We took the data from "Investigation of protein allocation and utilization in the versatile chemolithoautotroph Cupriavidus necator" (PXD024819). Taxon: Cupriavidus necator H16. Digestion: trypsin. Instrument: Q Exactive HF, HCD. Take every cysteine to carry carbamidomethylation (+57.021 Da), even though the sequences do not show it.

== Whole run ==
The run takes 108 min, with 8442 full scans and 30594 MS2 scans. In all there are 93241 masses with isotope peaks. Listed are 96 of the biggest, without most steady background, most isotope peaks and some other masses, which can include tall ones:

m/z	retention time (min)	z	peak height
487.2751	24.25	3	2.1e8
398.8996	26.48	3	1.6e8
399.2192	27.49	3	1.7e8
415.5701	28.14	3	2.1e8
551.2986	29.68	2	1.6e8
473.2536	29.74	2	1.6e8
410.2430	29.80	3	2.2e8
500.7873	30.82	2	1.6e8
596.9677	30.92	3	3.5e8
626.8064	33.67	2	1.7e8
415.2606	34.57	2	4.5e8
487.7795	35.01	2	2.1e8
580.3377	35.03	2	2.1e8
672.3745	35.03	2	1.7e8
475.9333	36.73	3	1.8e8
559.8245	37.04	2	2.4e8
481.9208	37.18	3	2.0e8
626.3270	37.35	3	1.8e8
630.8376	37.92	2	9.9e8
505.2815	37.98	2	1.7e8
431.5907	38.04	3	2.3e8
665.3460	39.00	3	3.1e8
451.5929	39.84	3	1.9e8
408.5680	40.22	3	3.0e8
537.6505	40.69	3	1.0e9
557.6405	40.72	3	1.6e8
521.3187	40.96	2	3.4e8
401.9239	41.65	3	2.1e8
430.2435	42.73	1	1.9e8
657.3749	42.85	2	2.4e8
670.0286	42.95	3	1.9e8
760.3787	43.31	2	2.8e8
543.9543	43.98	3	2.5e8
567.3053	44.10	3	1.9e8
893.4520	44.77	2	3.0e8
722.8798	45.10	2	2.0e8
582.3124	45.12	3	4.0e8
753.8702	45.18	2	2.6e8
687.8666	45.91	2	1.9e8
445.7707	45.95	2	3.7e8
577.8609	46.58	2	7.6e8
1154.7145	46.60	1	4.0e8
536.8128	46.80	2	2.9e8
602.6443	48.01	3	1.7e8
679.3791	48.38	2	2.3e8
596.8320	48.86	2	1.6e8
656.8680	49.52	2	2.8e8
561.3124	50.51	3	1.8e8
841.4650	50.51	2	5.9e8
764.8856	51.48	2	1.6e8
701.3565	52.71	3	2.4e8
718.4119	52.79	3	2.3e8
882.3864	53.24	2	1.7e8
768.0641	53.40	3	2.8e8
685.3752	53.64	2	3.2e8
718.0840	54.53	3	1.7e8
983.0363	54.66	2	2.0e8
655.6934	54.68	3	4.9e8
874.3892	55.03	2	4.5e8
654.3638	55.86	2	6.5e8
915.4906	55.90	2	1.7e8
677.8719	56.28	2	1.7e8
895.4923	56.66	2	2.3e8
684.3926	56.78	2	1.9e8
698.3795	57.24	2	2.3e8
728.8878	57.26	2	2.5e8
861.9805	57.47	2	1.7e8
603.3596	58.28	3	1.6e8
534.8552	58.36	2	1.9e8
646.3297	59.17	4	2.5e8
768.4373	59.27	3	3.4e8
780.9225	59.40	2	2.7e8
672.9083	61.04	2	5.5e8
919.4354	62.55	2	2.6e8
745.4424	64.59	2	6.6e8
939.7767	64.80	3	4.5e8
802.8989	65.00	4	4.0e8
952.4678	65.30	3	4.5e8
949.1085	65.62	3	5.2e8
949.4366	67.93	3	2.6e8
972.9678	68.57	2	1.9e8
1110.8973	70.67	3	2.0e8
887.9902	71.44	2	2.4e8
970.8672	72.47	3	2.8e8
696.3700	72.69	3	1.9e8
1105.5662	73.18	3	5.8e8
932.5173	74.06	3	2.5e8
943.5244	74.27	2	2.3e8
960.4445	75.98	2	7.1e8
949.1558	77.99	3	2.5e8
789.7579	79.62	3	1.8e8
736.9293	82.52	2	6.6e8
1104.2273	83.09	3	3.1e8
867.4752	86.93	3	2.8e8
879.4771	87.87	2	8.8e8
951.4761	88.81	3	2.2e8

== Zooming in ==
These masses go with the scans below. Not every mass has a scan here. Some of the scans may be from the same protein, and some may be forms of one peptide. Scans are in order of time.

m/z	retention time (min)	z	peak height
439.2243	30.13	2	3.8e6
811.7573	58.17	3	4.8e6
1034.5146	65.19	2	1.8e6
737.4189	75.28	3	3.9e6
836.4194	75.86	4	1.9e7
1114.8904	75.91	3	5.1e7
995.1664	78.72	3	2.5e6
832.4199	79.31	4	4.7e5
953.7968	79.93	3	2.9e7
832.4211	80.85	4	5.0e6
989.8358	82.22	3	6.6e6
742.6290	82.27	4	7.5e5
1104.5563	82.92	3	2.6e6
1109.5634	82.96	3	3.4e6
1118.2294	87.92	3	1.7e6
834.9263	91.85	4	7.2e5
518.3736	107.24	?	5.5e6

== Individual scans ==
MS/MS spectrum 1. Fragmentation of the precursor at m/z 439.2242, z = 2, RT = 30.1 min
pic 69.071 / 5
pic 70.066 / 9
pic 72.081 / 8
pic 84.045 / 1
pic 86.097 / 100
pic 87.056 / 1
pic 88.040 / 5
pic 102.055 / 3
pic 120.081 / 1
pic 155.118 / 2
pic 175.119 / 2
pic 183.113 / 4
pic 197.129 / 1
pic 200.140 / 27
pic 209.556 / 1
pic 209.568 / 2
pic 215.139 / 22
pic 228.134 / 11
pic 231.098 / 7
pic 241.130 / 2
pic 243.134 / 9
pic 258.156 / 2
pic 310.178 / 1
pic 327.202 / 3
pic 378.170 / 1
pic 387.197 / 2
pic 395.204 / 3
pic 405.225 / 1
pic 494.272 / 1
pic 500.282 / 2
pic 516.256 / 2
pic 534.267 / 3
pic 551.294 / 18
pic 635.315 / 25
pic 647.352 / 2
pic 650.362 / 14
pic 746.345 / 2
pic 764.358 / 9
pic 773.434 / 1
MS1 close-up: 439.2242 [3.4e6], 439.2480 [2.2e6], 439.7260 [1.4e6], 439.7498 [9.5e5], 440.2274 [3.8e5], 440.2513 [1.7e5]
Peaks accounted for: 231.098 = y2; 378.170 = y3; 534.267 = y4; 635.315 = y5; 764.358 = y6; 243.134 = b2; 500.282 = b4; 647.352 = b5; 516.256 = y4-H2O; 746.345 = y6-H2O; 215.139 = a2; 258.156 = TR internal; 387.197 = ETR internal; 405.225 = TRF internal; 70.066 = Imm-P; 84.045 = Imm-E-H2O; 86.097 = Imm-L/I; 88.040 = Imm-D; 102.055 = Imm-E; 120.081 = Imm-F
Proposed sequence: IETRFPD - 0.98
Protein: Glutamine synthetase (glnA1, Q0K990)

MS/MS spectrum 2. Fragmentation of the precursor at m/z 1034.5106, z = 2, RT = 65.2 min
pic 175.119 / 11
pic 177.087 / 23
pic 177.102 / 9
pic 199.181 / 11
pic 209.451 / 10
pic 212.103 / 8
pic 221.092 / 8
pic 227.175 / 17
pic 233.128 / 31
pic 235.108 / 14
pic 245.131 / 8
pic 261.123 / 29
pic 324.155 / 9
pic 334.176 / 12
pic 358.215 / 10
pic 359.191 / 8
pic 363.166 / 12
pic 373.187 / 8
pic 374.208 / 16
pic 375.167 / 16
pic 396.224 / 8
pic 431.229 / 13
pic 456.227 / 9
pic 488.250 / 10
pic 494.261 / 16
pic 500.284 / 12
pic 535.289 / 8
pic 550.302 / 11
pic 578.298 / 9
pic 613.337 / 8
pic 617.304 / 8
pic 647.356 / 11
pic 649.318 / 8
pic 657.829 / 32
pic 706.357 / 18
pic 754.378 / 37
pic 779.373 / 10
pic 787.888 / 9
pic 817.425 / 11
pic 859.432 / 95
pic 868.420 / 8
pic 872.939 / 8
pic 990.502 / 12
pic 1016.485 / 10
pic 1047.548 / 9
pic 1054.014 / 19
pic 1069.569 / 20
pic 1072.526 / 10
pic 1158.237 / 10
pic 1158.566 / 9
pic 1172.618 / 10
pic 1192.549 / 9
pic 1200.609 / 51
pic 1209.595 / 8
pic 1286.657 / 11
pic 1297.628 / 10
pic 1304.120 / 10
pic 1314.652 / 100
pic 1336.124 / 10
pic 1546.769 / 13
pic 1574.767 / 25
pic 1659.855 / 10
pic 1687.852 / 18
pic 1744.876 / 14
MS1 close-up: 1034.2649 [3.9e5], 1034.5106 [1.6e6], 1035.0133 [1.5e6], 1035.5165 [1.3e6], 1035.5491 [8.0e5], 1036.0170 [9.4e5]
Peaks accounted for: 177.087 = y2; 324.155 = y3; 494.261 = y5; 754.378 = y7; 868.420 = y8; 1209.595 = y11; 500.284 = b4; 647.356 = b5; 859.432 = b7; 1069.569 = b9; 535.289 = b9(2+); 1200.609 = b10; 1314.652 = b11; 657.829 = b11(2+); 706.357 = b12(2+); 1574.767 = b13; 787.888 = b13(2+); 1687.852 = b14; 1744.876 = b15; 872.939 = b15(2+); 363.166 = y4-H2O; 1297.628 = b11-NH3; 649.318 = b11-NH3(2+); 779.373 = b13-NH3(2+); 1172.618 = a10; 1286.657 = a11; 1546.769 = a13; 1659.855 = a14; 212.103 = NP internal; 233.128 = PY-CO internal; 235.108 = FS internal; 245.131 = FP internal; 261.123 = PY internal; 334.176 = YLG internal; 374.208 = PYL internal; 375.167 = NPY internal; 431.229 = PYLG internal; 456.227 = PLMN internal; 488.250 = NPYL internal; 578.298 = PYLGF internal
Proposed sequence: IETRFPDPLMNPYLGFSA - 0.99
Protein: Glutamine synthetase (glnA1, Q0K990)

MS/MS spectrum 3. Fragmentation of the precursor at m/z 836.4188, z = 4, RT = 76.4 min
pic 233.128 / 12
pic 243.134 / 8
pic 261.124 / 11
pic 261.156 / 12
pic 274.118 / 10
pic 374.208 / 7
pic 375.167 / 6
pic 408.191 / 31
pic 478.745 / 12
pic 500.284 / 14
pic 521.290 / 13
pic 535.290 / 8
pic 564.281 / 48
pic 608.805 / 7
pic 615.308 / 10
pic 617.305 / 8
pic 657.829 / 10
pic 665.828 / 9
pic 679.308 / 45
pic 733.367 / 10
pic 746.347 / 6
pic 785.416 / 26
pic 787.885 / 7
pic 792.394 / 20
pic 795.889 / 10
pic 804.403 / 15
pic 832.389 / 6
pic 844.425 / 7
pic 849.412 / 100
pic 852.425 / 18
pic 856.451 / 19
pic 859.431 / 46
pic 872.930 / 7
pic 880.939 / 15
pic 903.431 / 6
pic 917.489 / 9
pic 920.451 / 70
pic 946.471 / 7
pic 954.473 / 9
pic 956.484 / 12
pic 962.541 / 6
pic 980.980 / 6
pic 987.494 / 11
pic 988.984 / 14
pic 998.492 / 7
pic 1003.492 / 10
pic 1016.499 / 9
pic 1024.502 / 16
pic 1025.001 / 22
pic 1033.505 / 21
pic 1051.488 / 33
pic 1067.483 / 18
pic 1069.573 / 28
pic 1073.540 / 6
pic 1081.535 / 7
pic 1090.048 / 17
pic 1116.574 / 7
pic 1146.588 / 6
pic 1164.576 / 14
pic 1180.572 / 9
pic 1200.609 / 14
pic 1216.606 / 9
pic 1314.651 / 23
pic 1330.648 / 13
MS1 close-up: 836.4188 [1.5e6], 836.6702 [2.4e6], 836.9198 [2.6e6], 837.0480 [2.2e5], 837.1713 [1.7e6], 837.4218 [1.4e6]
Compared with scan 2, this peptide measures about 1274.64 Da heavier. Shared peaks include that scan's b4, b7, b9 and b9(2+).
Peaks accounted for: 261.156 = y2; 408.191 = y3; 564.281 = y5; 679.308 = y6; 792.394 = y7; 849.412 = y8; 920.451 = y9; 1051.488 = y10; 1164.576 = y11; 243.134 = b2; 500.284 = b4; 859.431 = b7; 956.484 = b8; 478.745 = b8(2+); 1069.573 = b9; 535.290 = b9(2+); 1216.606 = b10; 608.805 = b10(2+); 1330.648 = b11; 665.828 = b11(2+); 795.889 = b13(2+); 852.425 = b14(2+); 880.939 = b15(2+); 954.473 = b16(2+); 1033.505 = b18(2+); 1090.048 = b19(2+); 1146.588 = b20(2+); 615.308 = y6-CH4SO; 785.416 = y8-CH4SO; 832.389 = y8-NH3; 856.451 = y9-CH4SO; 903.431 = y9-NH3; 987.494 = y10-CH4SO; 998.492 = y19-NH3(2+); 988.984 = b17-H2O(2+); 1024.502 = b18-H2O(2+); 1025.001 = b18-NH3(2+); 1081.535 = b19-NH3(2+); 233.128 = PY-CO internal; 261.124 = PY internal; 374.208 = PYL internal; 375.167 = LM(ox)N internal
Proposed sequence: IETRFPDPLM(ox)NPYLGFSALLMAGLDGVM(ox)NK - 0.99
Protein: Glutamine synthetase (glnA1, Q0K990)

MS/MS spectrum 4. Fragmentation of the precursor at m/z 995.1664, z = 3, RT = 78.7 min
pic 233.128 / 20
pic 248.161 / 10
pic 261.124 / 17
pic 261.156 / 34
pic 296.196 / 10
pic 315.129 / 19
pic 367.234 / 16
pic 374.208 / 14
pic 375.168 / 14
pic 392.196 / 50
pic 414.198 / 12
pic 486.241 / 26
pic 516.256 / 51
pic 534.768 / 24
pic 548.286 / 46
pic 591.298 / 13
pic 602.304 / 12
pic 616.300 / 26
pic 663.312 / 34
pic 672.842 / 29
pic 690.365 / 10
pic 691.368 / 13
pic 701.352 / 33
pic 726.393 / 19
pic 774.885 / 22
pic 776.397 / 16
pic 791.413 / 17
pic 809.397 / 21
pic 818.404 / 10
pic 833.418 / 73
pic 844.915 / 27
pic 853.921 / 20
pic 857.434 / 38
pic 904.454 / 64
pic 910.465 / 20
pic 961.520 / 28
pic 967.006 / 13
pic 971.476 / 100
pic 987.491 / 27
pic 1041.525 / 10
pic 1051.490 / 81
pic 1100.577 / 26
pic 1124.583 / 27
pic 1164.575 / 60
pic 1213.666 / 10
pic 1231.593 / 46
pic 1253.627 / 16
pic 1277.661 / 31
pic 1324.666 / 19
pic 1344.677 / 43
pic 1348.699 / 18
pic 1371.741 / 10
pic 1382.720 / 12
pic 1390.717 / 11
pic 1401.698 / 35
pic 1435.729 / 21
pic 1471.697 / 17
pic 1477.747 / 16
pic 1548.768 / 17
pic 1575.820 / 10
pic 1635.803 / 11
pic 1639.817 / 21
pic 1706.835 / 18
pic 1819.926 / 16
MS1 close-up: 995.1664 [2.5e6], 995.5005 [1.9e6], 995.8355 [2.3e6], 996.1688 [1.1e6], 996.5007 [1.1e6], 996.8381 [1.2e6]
Against scan 3, the neutral mass is about 359.17 Da lighter. The peaks in common include scan 3's y2, y10 and y11. Moved by the same mass, divided by the ion's charge: scan 3's b10 to 857.434 (b7 here), b11 to 971.476 (b8 here), b11(2+) to 486.241 (b8(2+) here), b13(2+) to 616.300 (b10(2+) here), b14(2+) to 672.842 (b11(2+) here).
Peaks accounted for: 261.156 = y2; 392.196 = y3; 548.286 = y5; 663.312 = y6; 776.397 = y7; 833.418 = y8; 904.454 = y9; 1051.490 = y10; 1164.575 = y11; 1277.661 = y12; 1348.699 = y13; 1435.729 = y14; 1639.817 = y16; 516.256 = b4; 726.393 = b6; 857.434 = b7; 971.476 = b8; 486.241 = b8(2+); 534.768 = b9(2+); 1231.593 = b10; 616.300 = b10(2+); 1344.677 = b11; 672.842 = b11(2+); 1401.698 = b12; 701.352 = b12(2+); 1548.768 = b13; 774.885 = b13(2+); 1635.803 = b14; 818.404 = b14(2+); 1706.835 = b15; 853.921 = b15(2+); 1819.926 = b16; 910.465 = b16(2+); 967.006 = b17(2+); 375.168 = y3-NH3; 987.491 = y10-CH4SO; 1100.577 = y11-CH4SO; 1213.666 = y12-CH4SO; 1575.820 = y16-CH4SO; 809.397 = b14-H2O(2+); 844.915 = b15-H2O(2+); 233.128 = PY-CO internal; 261.124 = PY internal; 374.208 = PYL internal
Proposed sequence: RFPDPLMNPYLGFSALLM(ox)AGLDGVMNK - 0.99
Protein: Glutamine synthetase (glnA1, Q0K990)

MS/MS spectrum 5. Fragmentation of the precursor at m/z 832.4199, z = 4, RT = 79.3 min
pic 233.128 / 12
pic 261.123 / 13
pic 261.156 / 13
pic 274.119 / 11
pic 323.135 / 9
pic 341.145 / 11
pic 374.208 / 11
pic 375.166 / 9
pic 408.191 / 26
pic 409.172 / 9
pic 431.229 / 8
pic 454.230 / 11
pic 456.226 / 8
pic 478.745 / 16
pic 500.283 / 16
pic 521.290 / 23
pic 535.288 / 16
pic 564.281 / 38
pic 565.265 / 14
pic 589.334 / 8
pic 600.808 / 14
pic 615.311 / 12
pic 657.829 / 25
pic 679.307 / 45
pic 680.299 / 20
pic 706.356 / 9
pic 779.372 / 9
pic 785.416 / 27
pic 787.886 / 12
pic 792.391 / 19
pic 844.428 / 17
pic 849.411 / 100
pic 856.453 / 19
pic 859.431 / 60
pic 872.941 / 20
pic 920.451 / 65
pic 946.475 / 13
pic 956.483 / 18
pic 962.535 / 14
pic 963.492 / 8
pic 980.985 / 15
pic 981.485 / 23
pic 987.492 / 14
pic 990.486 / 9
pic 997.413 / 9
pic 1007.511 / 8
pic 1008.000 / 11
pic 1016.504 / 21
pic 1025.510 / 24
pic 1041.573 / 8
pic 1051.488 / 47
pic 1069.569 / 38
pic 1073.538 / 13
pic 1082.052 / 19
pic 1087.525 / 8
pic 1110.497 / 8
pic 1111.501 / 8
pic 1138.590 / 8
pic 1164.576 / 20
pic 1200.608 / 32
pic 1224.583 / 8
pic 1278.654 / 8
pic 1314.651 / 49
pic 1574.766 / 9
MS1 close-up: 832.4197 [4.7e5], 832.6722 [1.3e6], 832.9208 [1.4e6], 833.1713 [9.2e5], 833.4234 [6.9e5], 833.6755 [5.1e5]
Against scan 3, this peptide measures about 16.00 Da lighter. Shared peaks include that scan's y3, y5, y6, y7, y8, y9, y10 and y11. Shifted by that mass, divided by the ion's charge: scan 3's b10 to 1200.608, b10(2+) to 600.808, b11 to 1314.651, b11(2+) to 657.829, b13(2+) to 787.886.
Peaks accounted for: 261.156 = y2; 408.191 = y3; 564.281 = y5; 679.307 = y6; 792.391 = y7; 849.411 = y8; 920.451 = y9; 1051.488 = y10; 1164.576 = y11; 500.283 = b4; 859.431 = b7; 956.483 = b8; 478.745 = b8(2+); 1069.569 = b9; 535.288 = b9(2+); 1200.608 = b10; 600.808 = b10(2+); 1314.651 = b11; 657.829 = b11(2+); 706.356 = b12(2+); 1574.766 = b13; 787.886 = b13(2+); 844.428 = b14(2+); 872.941 = b15(2+); 946.475 = b16(2+); 1025.510 = b18(2+); 1082.052 = b19(2+); 1138.590 = b20(2+); 615.311 = y6-CH4SO; 785.416 = y8-CH4SO; 856.453 = y9-CH4SO; 987.492 = y10-CH4SO; 779.372 = b13-NH3(2+); 980.985 = b17-H2O(2+); 981.485 = b17-NH3(2+); 1016.504 = b18-H2O(2+); 1073.538 = b19-NH3(2+); 1041.573 = a9; 233.128 = PY-CO internal; 261.123 = PY internal; 374.208 = PYL internal; 375.166 = NPY internal; 431.229 = PYLG internal; 456.226 = PLMN internal
Proposed sequence: IETRFPDPLMNPYLGFSALLMAGLDGVM(ox)NK - 0.99
Protein: Glutamine synthetase (glnA1, Q0K990)

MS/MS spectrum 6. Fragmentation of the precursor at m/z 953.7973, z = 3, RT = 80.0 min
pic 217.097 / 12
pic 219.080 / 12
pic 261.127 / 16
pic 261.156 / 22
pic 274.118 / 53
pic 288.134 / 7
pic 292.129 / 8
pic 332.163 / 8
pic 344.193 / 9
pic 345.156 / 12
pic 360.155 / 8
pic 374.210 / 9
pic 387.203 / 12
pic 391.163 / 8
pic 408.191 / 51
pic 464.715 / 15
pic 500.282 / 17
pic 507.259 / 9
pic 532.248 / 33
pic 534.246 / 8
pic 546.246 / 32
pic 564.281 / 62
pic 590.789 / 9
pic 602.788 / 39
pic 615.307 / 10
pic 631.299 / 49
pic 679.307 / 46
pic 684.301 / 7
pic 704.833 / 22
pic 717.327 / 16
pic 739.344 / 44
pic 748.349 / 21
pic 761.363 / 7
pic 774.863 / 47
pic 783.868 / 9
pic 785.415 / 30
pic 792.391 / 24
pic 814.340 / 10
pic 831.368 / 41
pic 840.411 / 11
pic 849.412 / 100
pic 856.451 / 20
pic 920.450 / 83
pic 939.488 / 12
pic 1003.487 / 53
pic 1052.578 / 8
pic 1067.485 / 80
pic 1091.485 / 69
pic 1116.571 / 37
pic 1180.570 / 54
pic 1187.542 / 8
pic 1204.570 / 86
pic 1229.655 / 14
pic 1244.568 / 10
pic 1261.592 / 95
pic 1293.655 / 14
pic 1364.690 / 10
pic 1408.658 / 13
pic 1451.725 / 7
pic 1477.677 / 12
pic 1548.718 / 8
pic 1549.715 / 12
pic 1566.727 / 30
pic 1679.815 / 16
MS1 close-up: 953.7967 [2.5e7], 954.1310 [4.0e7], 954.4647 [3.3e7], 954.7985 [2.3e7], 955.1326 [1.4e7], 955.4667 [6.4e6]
Peaks accounted for: 261.156 = y2; 1067.485 = y10; 534.246 = y10(2+); 1180.570 = y11; 590.789 = y11(2+); 1293.655 = y12; 1364.690 = y13; 1451.725 = y14; 360.155 = b3; 717.327 = b6; 831.368 = b7; 1091.485 = b9; 1204.570 = b10; 1261.592 = b11; 1408.658 = b12; 1566.727 = b14; 1679.815 = b15; 814.340 = b7-NH3; 1187.542 = b10-NH3; 1244.568 = b11-NH3; 1477.677 = b13-H2O; 1548.718 = b14-H2O; 1549.715 = b14-NH3; 332.163 = a3; 274.118 = GFS-H2O internal; 292.129 = GFS internal; 374.210 = PYL internal
Proposed sequence: PFDPLM(ox)NPYLGFSALLMAGLDGVM(diox)NK - 0.40 / something unlisted - 0.60

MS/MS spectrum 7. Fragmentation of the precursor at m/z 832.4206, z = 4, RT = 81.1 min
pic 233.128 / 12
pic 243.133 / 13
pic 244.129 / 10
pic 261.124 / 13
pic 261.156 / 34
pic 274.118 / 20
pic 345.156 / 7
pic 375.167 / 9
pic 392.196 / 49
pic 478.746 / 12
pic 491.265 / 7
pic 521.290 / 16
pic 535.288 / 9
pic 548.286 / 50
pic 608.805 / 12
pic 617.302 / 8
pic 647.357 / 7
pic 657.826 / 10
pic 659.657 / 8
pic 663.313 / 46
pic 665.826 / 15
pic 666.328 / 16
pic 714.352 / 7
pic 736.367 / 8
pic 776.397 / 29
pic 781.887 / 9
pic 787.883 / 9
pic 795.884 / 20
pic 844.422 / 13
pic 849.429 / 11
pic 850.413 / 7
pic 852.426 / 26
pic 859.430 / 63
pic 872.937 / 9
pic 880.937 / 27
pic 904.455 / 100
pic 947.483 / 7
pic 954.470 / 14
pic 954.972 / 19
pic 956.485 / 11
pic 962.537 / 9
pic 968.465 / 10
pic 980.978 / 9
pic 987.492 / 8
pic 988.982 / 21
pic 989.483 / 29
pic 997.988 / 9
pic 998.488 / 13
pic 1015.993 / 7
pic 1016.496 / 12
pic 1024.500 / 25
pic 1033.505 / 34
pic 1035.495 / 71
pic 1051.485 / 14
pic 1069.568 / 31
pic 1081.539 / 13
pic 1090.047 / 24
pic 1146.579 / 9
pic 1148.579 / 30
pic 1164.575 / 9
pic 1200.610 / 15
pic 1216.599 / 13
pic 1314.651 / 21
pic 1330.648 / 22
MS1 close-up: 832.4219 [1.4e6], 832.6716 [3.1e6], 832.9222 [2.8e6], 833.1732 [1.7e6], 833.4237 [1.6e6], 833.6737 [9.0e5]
Same precursor as scan 5, but 2 min later. A modification may sit on another residue here, which would move the fragments between the two sites. The peaks in common include scan 5's b7, b8, b8(2+), b9, b9(2+) and y2.
Peaks accounted for: 261.156 = y2; 392.196 = y3; 491.265 = y4; 548.286 = y5; 663.313 = y6; 776.397 = y7; 904.455 = y9; 1035.495 = y10; 1148.579 = y11; 243.133 = b2; 647.357 = b5; 859.430 = b7; 956.485 = b8; 478.746 = b8(2+); 1069.568 = b9; 535.288 = b9(2+); 1216.599 = b10; 608.805 = b10(2+); 1330.648 = b11; 665.826 = b11(2+); 714.352 = b12(2+); 795.884 = b13(2+); 852.426 = b14(2+); 880.937 = b15(2+); 954.470 = b16(2+); 997.988 = b17(2+); 1033.505 = b18(2+); 1090.047 = b19(2+); 1146.579 = b20(2+); 244.129 = y2-NH3; 375.167 = y3-NH3; 988.982 = b17-H2O(2+); 989.483 = b17-NH3(2+); 1024.500 = b18-H2O(2+); 1081.539 = b19-NH3(2+); 233.128 = PY-CO internal; 261.124 = PY internal; 666.328 = b11(2+) isotope; 954.972 = b16(2+) isotope; 998.488 = b17(2+) isotope
Proposed sequence: IETRFPDPLM(ox)NPYLGFSALLMAGLDGVMNK - 0.99
Protein: Glutamine synthetase (glnA1, Q0K990)

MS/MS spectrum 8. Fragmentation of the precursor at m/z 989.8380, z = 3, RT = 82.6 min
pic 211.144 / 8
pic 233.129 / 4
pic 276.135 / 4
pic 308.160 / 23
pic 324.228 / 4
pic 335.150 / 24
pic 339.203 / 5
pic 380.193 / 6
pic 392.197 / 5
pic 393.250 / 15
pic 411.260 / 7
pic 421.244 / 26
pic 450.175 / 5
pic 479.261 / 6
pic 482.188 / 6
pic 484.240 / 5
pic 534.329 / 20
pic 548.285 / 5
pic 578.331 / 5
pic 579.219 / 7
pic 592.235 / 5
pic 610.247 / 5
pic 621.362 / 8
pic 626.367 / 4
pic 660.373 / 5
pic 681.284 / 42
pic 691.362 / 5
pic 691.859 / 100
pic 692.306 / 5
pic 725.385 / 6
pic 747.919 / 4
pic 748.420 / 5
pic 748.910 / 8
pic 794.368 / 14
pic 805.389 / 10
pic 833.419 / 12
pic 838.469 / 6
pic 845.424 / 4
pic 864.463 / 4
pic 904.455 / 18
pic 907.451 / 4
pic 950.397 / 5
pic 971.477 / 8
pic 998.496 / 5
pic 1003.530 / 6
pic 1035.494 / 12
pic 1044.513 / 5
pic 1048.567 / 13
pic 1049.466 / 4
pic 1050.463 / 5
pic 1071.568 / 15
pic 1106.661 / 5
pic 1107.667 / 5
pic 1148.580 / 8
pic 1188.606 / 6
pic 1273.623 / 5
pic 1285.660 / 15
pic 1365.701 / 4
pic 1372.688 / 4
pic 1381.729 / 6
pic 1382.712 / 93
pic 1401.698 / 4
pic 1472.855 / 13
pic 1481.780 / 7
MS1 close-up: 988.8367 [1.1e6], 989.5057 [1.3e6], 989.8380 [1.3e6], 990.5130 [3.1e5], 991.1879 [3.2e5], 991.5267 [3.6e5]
Against scan 4, the neutral mass is about 15.99 Da lighter. The peaks in common include that scan's b8, b12, y3, y5, y8 and y9. Shifted by that mass: scan 4's y10 to 1035.494, y11 to 1148.580.
Peaks accounted for: 392.197 = y3; 548.285 = y5; 833.419 = y8; 904.455 = y9; 1035.494 = y10; 1148.580 = y11; 971.477 = b8; 1401.698 = b12; 380.193 = y7-NH3(2+)
Proposed sequence: RFPDPLMNPYLGFSALLMAGLDGVMNK - 0.90
Protein: Glutamine synthetase (glnA1, Q0K990)

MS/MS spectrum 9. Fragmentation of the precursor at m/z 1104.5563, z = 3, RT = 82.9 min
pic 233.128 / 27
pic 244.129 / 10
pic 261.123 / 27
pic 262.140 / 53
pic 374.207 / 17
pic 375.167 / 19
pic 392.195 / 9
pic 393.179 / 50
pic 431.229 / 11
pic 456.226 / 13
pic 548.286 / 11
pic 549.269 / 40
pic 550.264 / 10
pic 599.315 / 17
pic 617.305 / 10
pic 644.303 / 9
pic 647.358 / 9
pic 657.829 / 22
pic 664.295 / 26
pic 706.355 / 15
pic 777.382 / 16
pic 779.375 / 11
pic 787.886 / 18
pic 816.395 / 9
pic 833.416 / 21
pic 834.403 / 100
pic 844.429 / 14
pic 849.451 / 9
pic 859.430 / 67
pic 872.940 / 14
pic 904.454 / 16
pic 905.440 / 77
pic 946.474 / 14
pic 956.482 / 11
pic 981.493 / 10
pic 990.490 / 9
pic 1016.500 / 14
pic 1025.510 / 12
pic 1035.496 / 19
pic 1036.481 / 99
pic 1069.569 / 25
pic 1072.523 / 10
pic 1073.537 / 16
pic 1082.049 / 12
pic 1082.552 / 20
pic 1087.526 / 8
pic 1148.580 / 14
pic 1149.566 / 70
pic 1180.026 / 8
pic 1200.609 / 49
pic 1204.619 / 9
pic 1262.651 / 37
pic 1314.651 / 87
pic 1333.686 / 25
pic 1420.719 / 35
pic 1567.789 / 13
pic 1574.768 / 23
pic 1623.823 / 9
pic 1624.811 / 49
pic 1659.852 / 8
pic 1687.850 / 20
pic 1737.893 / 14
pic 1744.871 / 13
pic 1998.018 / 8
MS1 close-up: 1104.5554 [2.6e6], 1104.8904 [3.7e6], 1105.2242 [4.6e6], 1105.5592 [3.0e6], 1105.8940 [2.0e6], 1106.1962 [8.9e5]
Relative to scan 5, this peptide measures about 15.00 Da lighter. Shared peaks include that scan's b12(2+), b13, b13(2+), b14(2+), b15(2+), b16(2+), b18(2+) and b19(2+). Moved by the same mass: scan 5's y3 to 393.179, y5 to 549.269, y6 to 664.295, y7 to 777.382, y8 to 834.403.
Peaks accounted for: 262.140 = y2; 393.179 = y3; 549.269 = y5; 664.295 = y6; 777.382 = y7; 834.403 = y8; 905.440 = y9; 1036.481 = y10; 1149.566 = y11; 1262.651 = y12; 1333.686 = y13; 1420.719 = y14; 1567.789 = y15; 1624.811 = y16; 1737.893 = y17; 1998.018 = y19; 859.430 = b7; 956.482 = b8; 1069.569 = b9; 1200.609 = b10; 1314.651 = b11; 657.829 = b11(2+); 706.355 = b12(2+); 1574.768 = b13; 787.886 = b13(2+); 1687.850 = b14; 844.429 = b14(2+); 1744.871 = b15; 872.940 = b15(2+); 946.474 = b16(2+); 1025.510 = b18(2+); 1082.049 = b19(2+); 244.129 = y2-H2O; 375.167 = y3-H2O; 816.395 = y8-H2O; 779.375 = b13-NH3(2+); 1016.500 = b18-H2O(2+); 1073.537 = b19-NH3(2+); 1659.852 = a14; 233.128 = PY-CO internal; 261.123 = PY internal; 374.207 = PYL internal; 431.229 = PYLG internal; 456.226 = PLMN internal; 1082.552 = b19(2+) isotope
Proposed sequence: IETRFPDPLMNPYLGFSALLMAGLDGVMN(deam)K - 0.99
Protein: Glutamine synthetase (glnA1, Q0K990)

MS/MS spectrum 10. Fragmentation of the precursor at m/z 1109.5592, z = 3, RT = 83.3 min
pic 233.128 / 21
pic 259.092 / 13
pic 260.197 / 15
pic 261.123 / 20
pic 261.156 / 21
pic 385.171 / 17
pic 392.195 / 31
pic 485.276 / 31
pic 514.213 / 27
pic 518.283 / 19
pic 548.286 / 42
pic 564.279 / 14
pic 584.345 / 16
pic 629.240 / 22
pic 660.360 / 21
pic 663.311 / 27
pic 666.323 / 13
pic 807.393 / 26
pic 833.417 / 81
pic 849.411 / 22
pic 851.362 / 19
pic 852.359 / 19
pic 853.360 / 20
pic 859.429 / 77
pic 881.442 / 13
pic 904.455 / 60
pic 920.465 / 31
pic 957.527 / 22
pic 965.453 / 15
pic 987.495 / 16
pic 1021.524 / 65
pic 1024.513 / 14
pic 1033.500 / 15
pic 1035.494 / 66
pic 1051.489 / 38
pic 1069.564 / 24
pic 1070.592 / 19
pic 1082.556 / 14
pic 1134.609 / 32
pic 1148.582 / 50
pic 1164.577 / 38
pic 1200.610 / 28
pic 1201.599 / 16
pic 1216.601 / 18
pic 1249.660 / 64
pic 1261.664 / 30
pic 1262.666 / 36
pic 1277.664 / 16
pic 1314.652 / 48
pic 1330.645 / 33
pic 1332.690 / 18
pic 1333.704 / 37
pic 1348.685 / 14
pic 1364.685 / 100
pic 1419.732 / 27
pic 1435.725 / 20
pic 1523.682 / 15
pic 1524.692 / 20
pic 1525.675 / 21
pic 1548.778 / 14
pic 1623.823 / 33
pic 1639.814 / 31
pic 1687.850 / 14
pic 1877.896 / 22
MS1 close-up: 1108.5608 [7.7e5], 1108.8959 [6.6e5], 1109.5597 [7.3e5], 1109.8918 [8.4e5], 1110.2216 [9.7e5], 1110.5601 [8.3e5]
The same neutral mass as scan 7, at another charge, but 2 min later. Recurring here: scan 7's b18(2+), y2, y3, y5, y6, y9, y10 and y11.
Peaks accounted for: 261.156 = y2; 392.195 = y3; 548.286 = y5; 663.311 = y6; 833.417 = y8; 904.455 = y9; 1035.494 = y10; 1148.582 = y11; 1261.664 = y12; 1332.690 = y13; 1419.732 = y14; 1623.823 = y16; 859.429 = b7; 1069.564 = b9; 1216.601 = b10; 1330.645 = b11; 1033.500 = b18(2+); 1548.778 = y15-H2O; 1262.666 = y12 isotope
Proposed sequence: IETRFPDPLM(ox)NPYLGFSALLMAGLDGVMNK - 0.80 / IETRFPDPLMNPYLGFSALLM(ox)AGLDGVMNK - 0.20
Localization is not certain.
Protein: Glutamine synthetase (glnA1, Q0K990)

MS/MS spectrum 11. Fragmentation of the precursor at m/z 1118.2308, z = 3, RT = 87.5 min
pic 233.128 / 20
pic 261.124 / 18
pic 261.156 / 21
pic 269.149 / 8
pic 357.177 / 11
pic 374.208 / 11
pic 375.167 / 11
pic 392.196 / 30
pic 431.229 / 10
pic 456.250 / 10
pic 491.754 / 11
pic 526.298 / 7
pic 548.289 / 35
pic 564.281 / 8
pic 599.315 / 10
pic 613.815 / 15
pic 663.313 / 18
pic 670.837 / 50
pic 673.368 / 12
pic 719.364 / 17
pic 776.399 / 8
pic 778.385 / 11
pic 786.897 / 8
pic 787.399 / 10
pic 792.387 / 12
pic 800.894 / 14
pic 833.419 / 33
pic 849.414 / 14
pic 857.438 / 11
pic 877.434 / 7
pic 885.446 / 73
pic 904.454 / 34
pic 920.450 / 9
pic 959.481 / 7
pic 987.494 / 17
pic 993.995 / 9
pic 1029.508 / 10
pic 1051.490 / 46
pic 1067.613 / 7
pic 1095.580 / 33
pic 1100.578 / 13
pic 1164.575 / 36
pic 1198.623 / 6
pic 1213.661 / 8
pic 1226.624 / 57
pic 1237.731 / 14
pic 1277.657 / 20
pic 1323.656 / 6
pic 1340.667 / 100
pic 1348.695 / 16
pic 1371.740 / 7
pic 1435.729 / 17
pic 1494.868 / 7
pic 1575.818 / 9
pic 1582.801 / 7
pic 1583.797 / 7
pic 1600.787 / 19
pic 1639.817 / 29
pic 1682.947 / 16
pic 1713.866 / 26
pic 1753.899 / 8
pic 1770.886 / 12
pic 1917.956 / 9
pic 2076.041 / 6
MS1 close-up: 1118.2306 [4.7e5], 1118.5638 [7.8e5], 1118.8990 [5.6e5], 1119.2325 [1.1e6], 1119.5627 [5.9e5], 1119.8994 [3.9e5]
Against scan 3, the neutral mass is about 10.02 Da heavier. Shared peaks include scan 3's y2, y10 and y11. Shifted by that mass, divided by the ion's charge: scan 3's b10 to 1226.624, b10(2+) to 613.815, b11 to 1340.667, b11(2+) to 670.837, b13(2+) to 800.894.
Peaks accounted for: 261.156 = y2; 392.196 = y3; 548.289 = y5; 663.313 = y6; 776.399 = y7; 833.419 = y8; 904.454 = y9; 1051.490 = y10; 1164.575 = y11; 1277.657 = y12; 1348.695 = y13; 1435.729 = y14; 1582.801 = y15; 1639.817 = y16; 269.149 = b2; 526.298 = b4; 673.368 = b5; 885.446 = b7; 491.754 = b8(2+); 1095.580 = b9; 1226.624 = b10; 613.815 = b10(2+); 1340.667 = b11; 670.837 = b11(2+); 719.364 = b12(2+); 1600.787 = b13; 800.894 = b13(2+); 1713.866 = b14; 857.438 = b14(2+); 1770.886 = b15; 1917.956 = b16; 959.481 = b16(2+); 2076.041 = b18; 375.167 = y3-NH3; 987.494 = y10-CH4SO; 1100.578 = y11-CH4SO; 1213.661 = y12-CH4SO; 1575.818 = y16-CH4SO; 792.387 = b13-NH3(2+); 877.434 = b15-NH3(2+); 993.995 = b17-H2O(2+); 1029.508 = b18-H2O(2+); 1198.623 = a10; 233.128 = PY-CO internal; 261.124 = PY internal; 357.177 = AGLD internal; 374.208 = PYL internal; 431.229 = PYLG internal; 1583.797 = y15 isotope
Proposed sequence: (+26)-IETRFPDPLMNPYLGFSALLM(ox)AGLDGVMNK - 0.50 / something unlisted - 0.50
Protein: Glutamine synthetase (glnA1, Q0K990), if the peptide is right

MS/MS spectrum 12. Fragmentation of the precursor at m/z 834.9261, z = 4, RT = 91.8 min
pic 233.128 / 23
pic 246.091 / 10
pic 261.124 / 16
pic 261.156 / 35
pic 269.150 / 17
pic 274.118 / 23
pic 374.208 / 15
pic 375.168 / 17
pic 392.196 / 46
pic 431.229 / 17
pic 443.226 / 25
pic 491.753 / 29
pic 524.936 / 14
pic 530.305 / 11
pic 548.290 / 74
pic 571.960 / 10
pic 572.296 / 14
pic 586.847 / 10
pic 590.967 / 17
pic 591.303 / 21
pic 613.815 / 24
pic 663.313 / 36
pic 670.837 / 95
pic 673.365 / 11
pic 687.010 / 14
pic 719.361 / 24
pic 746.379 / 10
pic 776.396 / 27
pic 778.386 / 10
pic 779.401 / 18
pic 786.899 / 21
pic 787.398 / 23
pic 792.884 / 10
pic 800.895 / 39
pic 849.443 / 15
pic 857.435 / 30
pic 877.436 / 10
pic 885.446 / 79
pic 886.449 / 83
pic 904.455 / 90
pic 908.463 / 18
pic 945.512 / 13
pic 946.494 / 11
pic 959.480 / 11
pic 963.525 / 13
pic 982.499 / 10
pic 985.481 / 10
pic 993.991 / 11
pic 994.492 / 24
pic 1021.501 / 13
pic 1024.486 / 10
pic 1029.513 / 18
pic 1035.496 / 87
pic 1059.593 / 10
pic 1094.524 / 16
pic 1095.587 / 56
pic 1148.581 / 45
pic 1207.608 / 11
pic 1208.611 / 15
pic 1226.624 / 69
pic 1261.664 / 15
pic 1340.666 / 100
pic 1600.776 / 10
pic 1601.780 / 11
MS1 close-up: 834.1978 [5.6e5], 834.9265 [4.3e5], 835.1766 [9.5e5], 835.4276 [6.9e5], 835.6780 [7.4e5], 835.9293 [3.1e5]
Against scan 7, the neutral mass is about 10.02 Da heavier. Recurring here: scan 7's y2, y3, y5, y6, y7, y9, y10 and y11. Moved by the same mass, divided by the ion's charge: scan 7's b10 to 1226.624, b10(2+) to 613.815, b11 to 1340.666, b11(2+) to 670.837, b12(2+) to 719.361.
Peaks accounted for: 261.156 = y2; 392.196 = y3; 548.290 = y5; 663.313 = y6; 776.396 = y7; 904.455 = y9; 1035.496 = y10; 1148.581 = y11; 1261.664 = y12; 269.150 = b2; 673.365 = b5; 885.446 = b7; 443.226 = b7(2+); 982.499 = b8; 491.753 = b8(2+); 1095.587 = b9; 1226.624 = b10; 613.815 = b10(2+); 1340.666 = b11; 670.837 = b11(2+); 719.361 = b12(2+); 1600.776 = b13; 800.895 = b13(2+); 857.435 = b14(2+); 959.480 = b16(2+); 375.168 = y3-NH3; 886.449 = y9-H2O; 1208.611 = b10-H2O; 877.436 = b15-NH3(2+); 993.991 = b17-H2O(2+); 994.492 = b17-NH3(2+); 1029.513 = b18-H2O(2+); 233.128 = PY-CO internal; 246.091 = MN internal; 261.124 = PY internal; 374.208 = PYL internal; 431.229 = PYLG internal; 1601.780 = b13 isotope
Proposed sequence: (+26)-IETRFPDPLMNPYLGFSALLMAGLDGVMNK - 0.75 / something unlisted - 0.25
Protein: Glutamine synthetase (glnA1, Q0K990), if the peptide is right

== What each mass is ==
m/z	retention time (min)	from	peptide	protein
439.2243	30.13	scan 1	IETRFPD	glnA1
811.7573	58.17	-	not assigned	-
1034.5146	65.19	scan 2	IETRFPDPLMNPYLGFSA	glnA1
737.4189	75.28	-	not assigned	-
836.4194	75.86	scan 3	IETRFPDPLM(ox)NPYLGFSALLMAGLDGVM(ox)NK	glnA1
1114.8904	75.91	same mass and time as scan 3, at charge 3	IETRFPDPLM(ox)NPYLGFSALLMAGLDGVM(ox)NK	glnA1
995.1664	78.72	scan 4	RFPDPLMNPYLGFSALLM(ox)AGLDGVMNK	glnA1
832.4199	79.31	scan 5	IETRFPDPLMNPYLGFSALLMAGLDGVM(ox)NK	glnA1
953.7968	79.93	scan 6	PFDPLM(ox)NPYLGFSALLMAGLDGVM(diox)NK (only a guess)	-
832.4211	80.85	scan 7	IETRFPDPLM(ox)NPYLGFSALLMAGLDGVMNK	glnA1
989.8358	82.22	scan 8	RFPDPLMNPYLGFSALLMAGLDGVMNK	glnA1
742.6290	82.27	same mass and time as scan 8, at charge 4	RFPDPLMNPYLGFSALLMAGLDGVMNK	glnA1
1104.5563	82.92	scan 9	IETRFPDPLMNPYLGFSALLMAGLDGVMN(deam)K	glnA1
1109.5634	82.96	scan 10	IETRFPDPLM(ox)NPYLGFSALLMAGLDGVMNK (site uncertain)	glnA1
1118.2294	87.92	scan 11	(+26)-IETRFPDPLMNPYLGFSALLM(ox)AGLDGVMNK (uncertain)	glnA1, if the peptide is right
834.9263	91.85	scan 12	(+26)-IETRFPDPLMNPYLGFSALLMAGLDGVMNK (uncertain)	glnA1, if the peptide is right
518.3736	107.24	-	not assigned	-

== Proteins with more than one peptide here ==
- Scans 1, 2, 3, 4, 5, 7, 8, 9 and 10: 4 peptides of Glutamine synthetase (glnA1, Q0K990). These scans cover residues 359-388 of its 471 residues. Scans 11 and 12 may belong here too.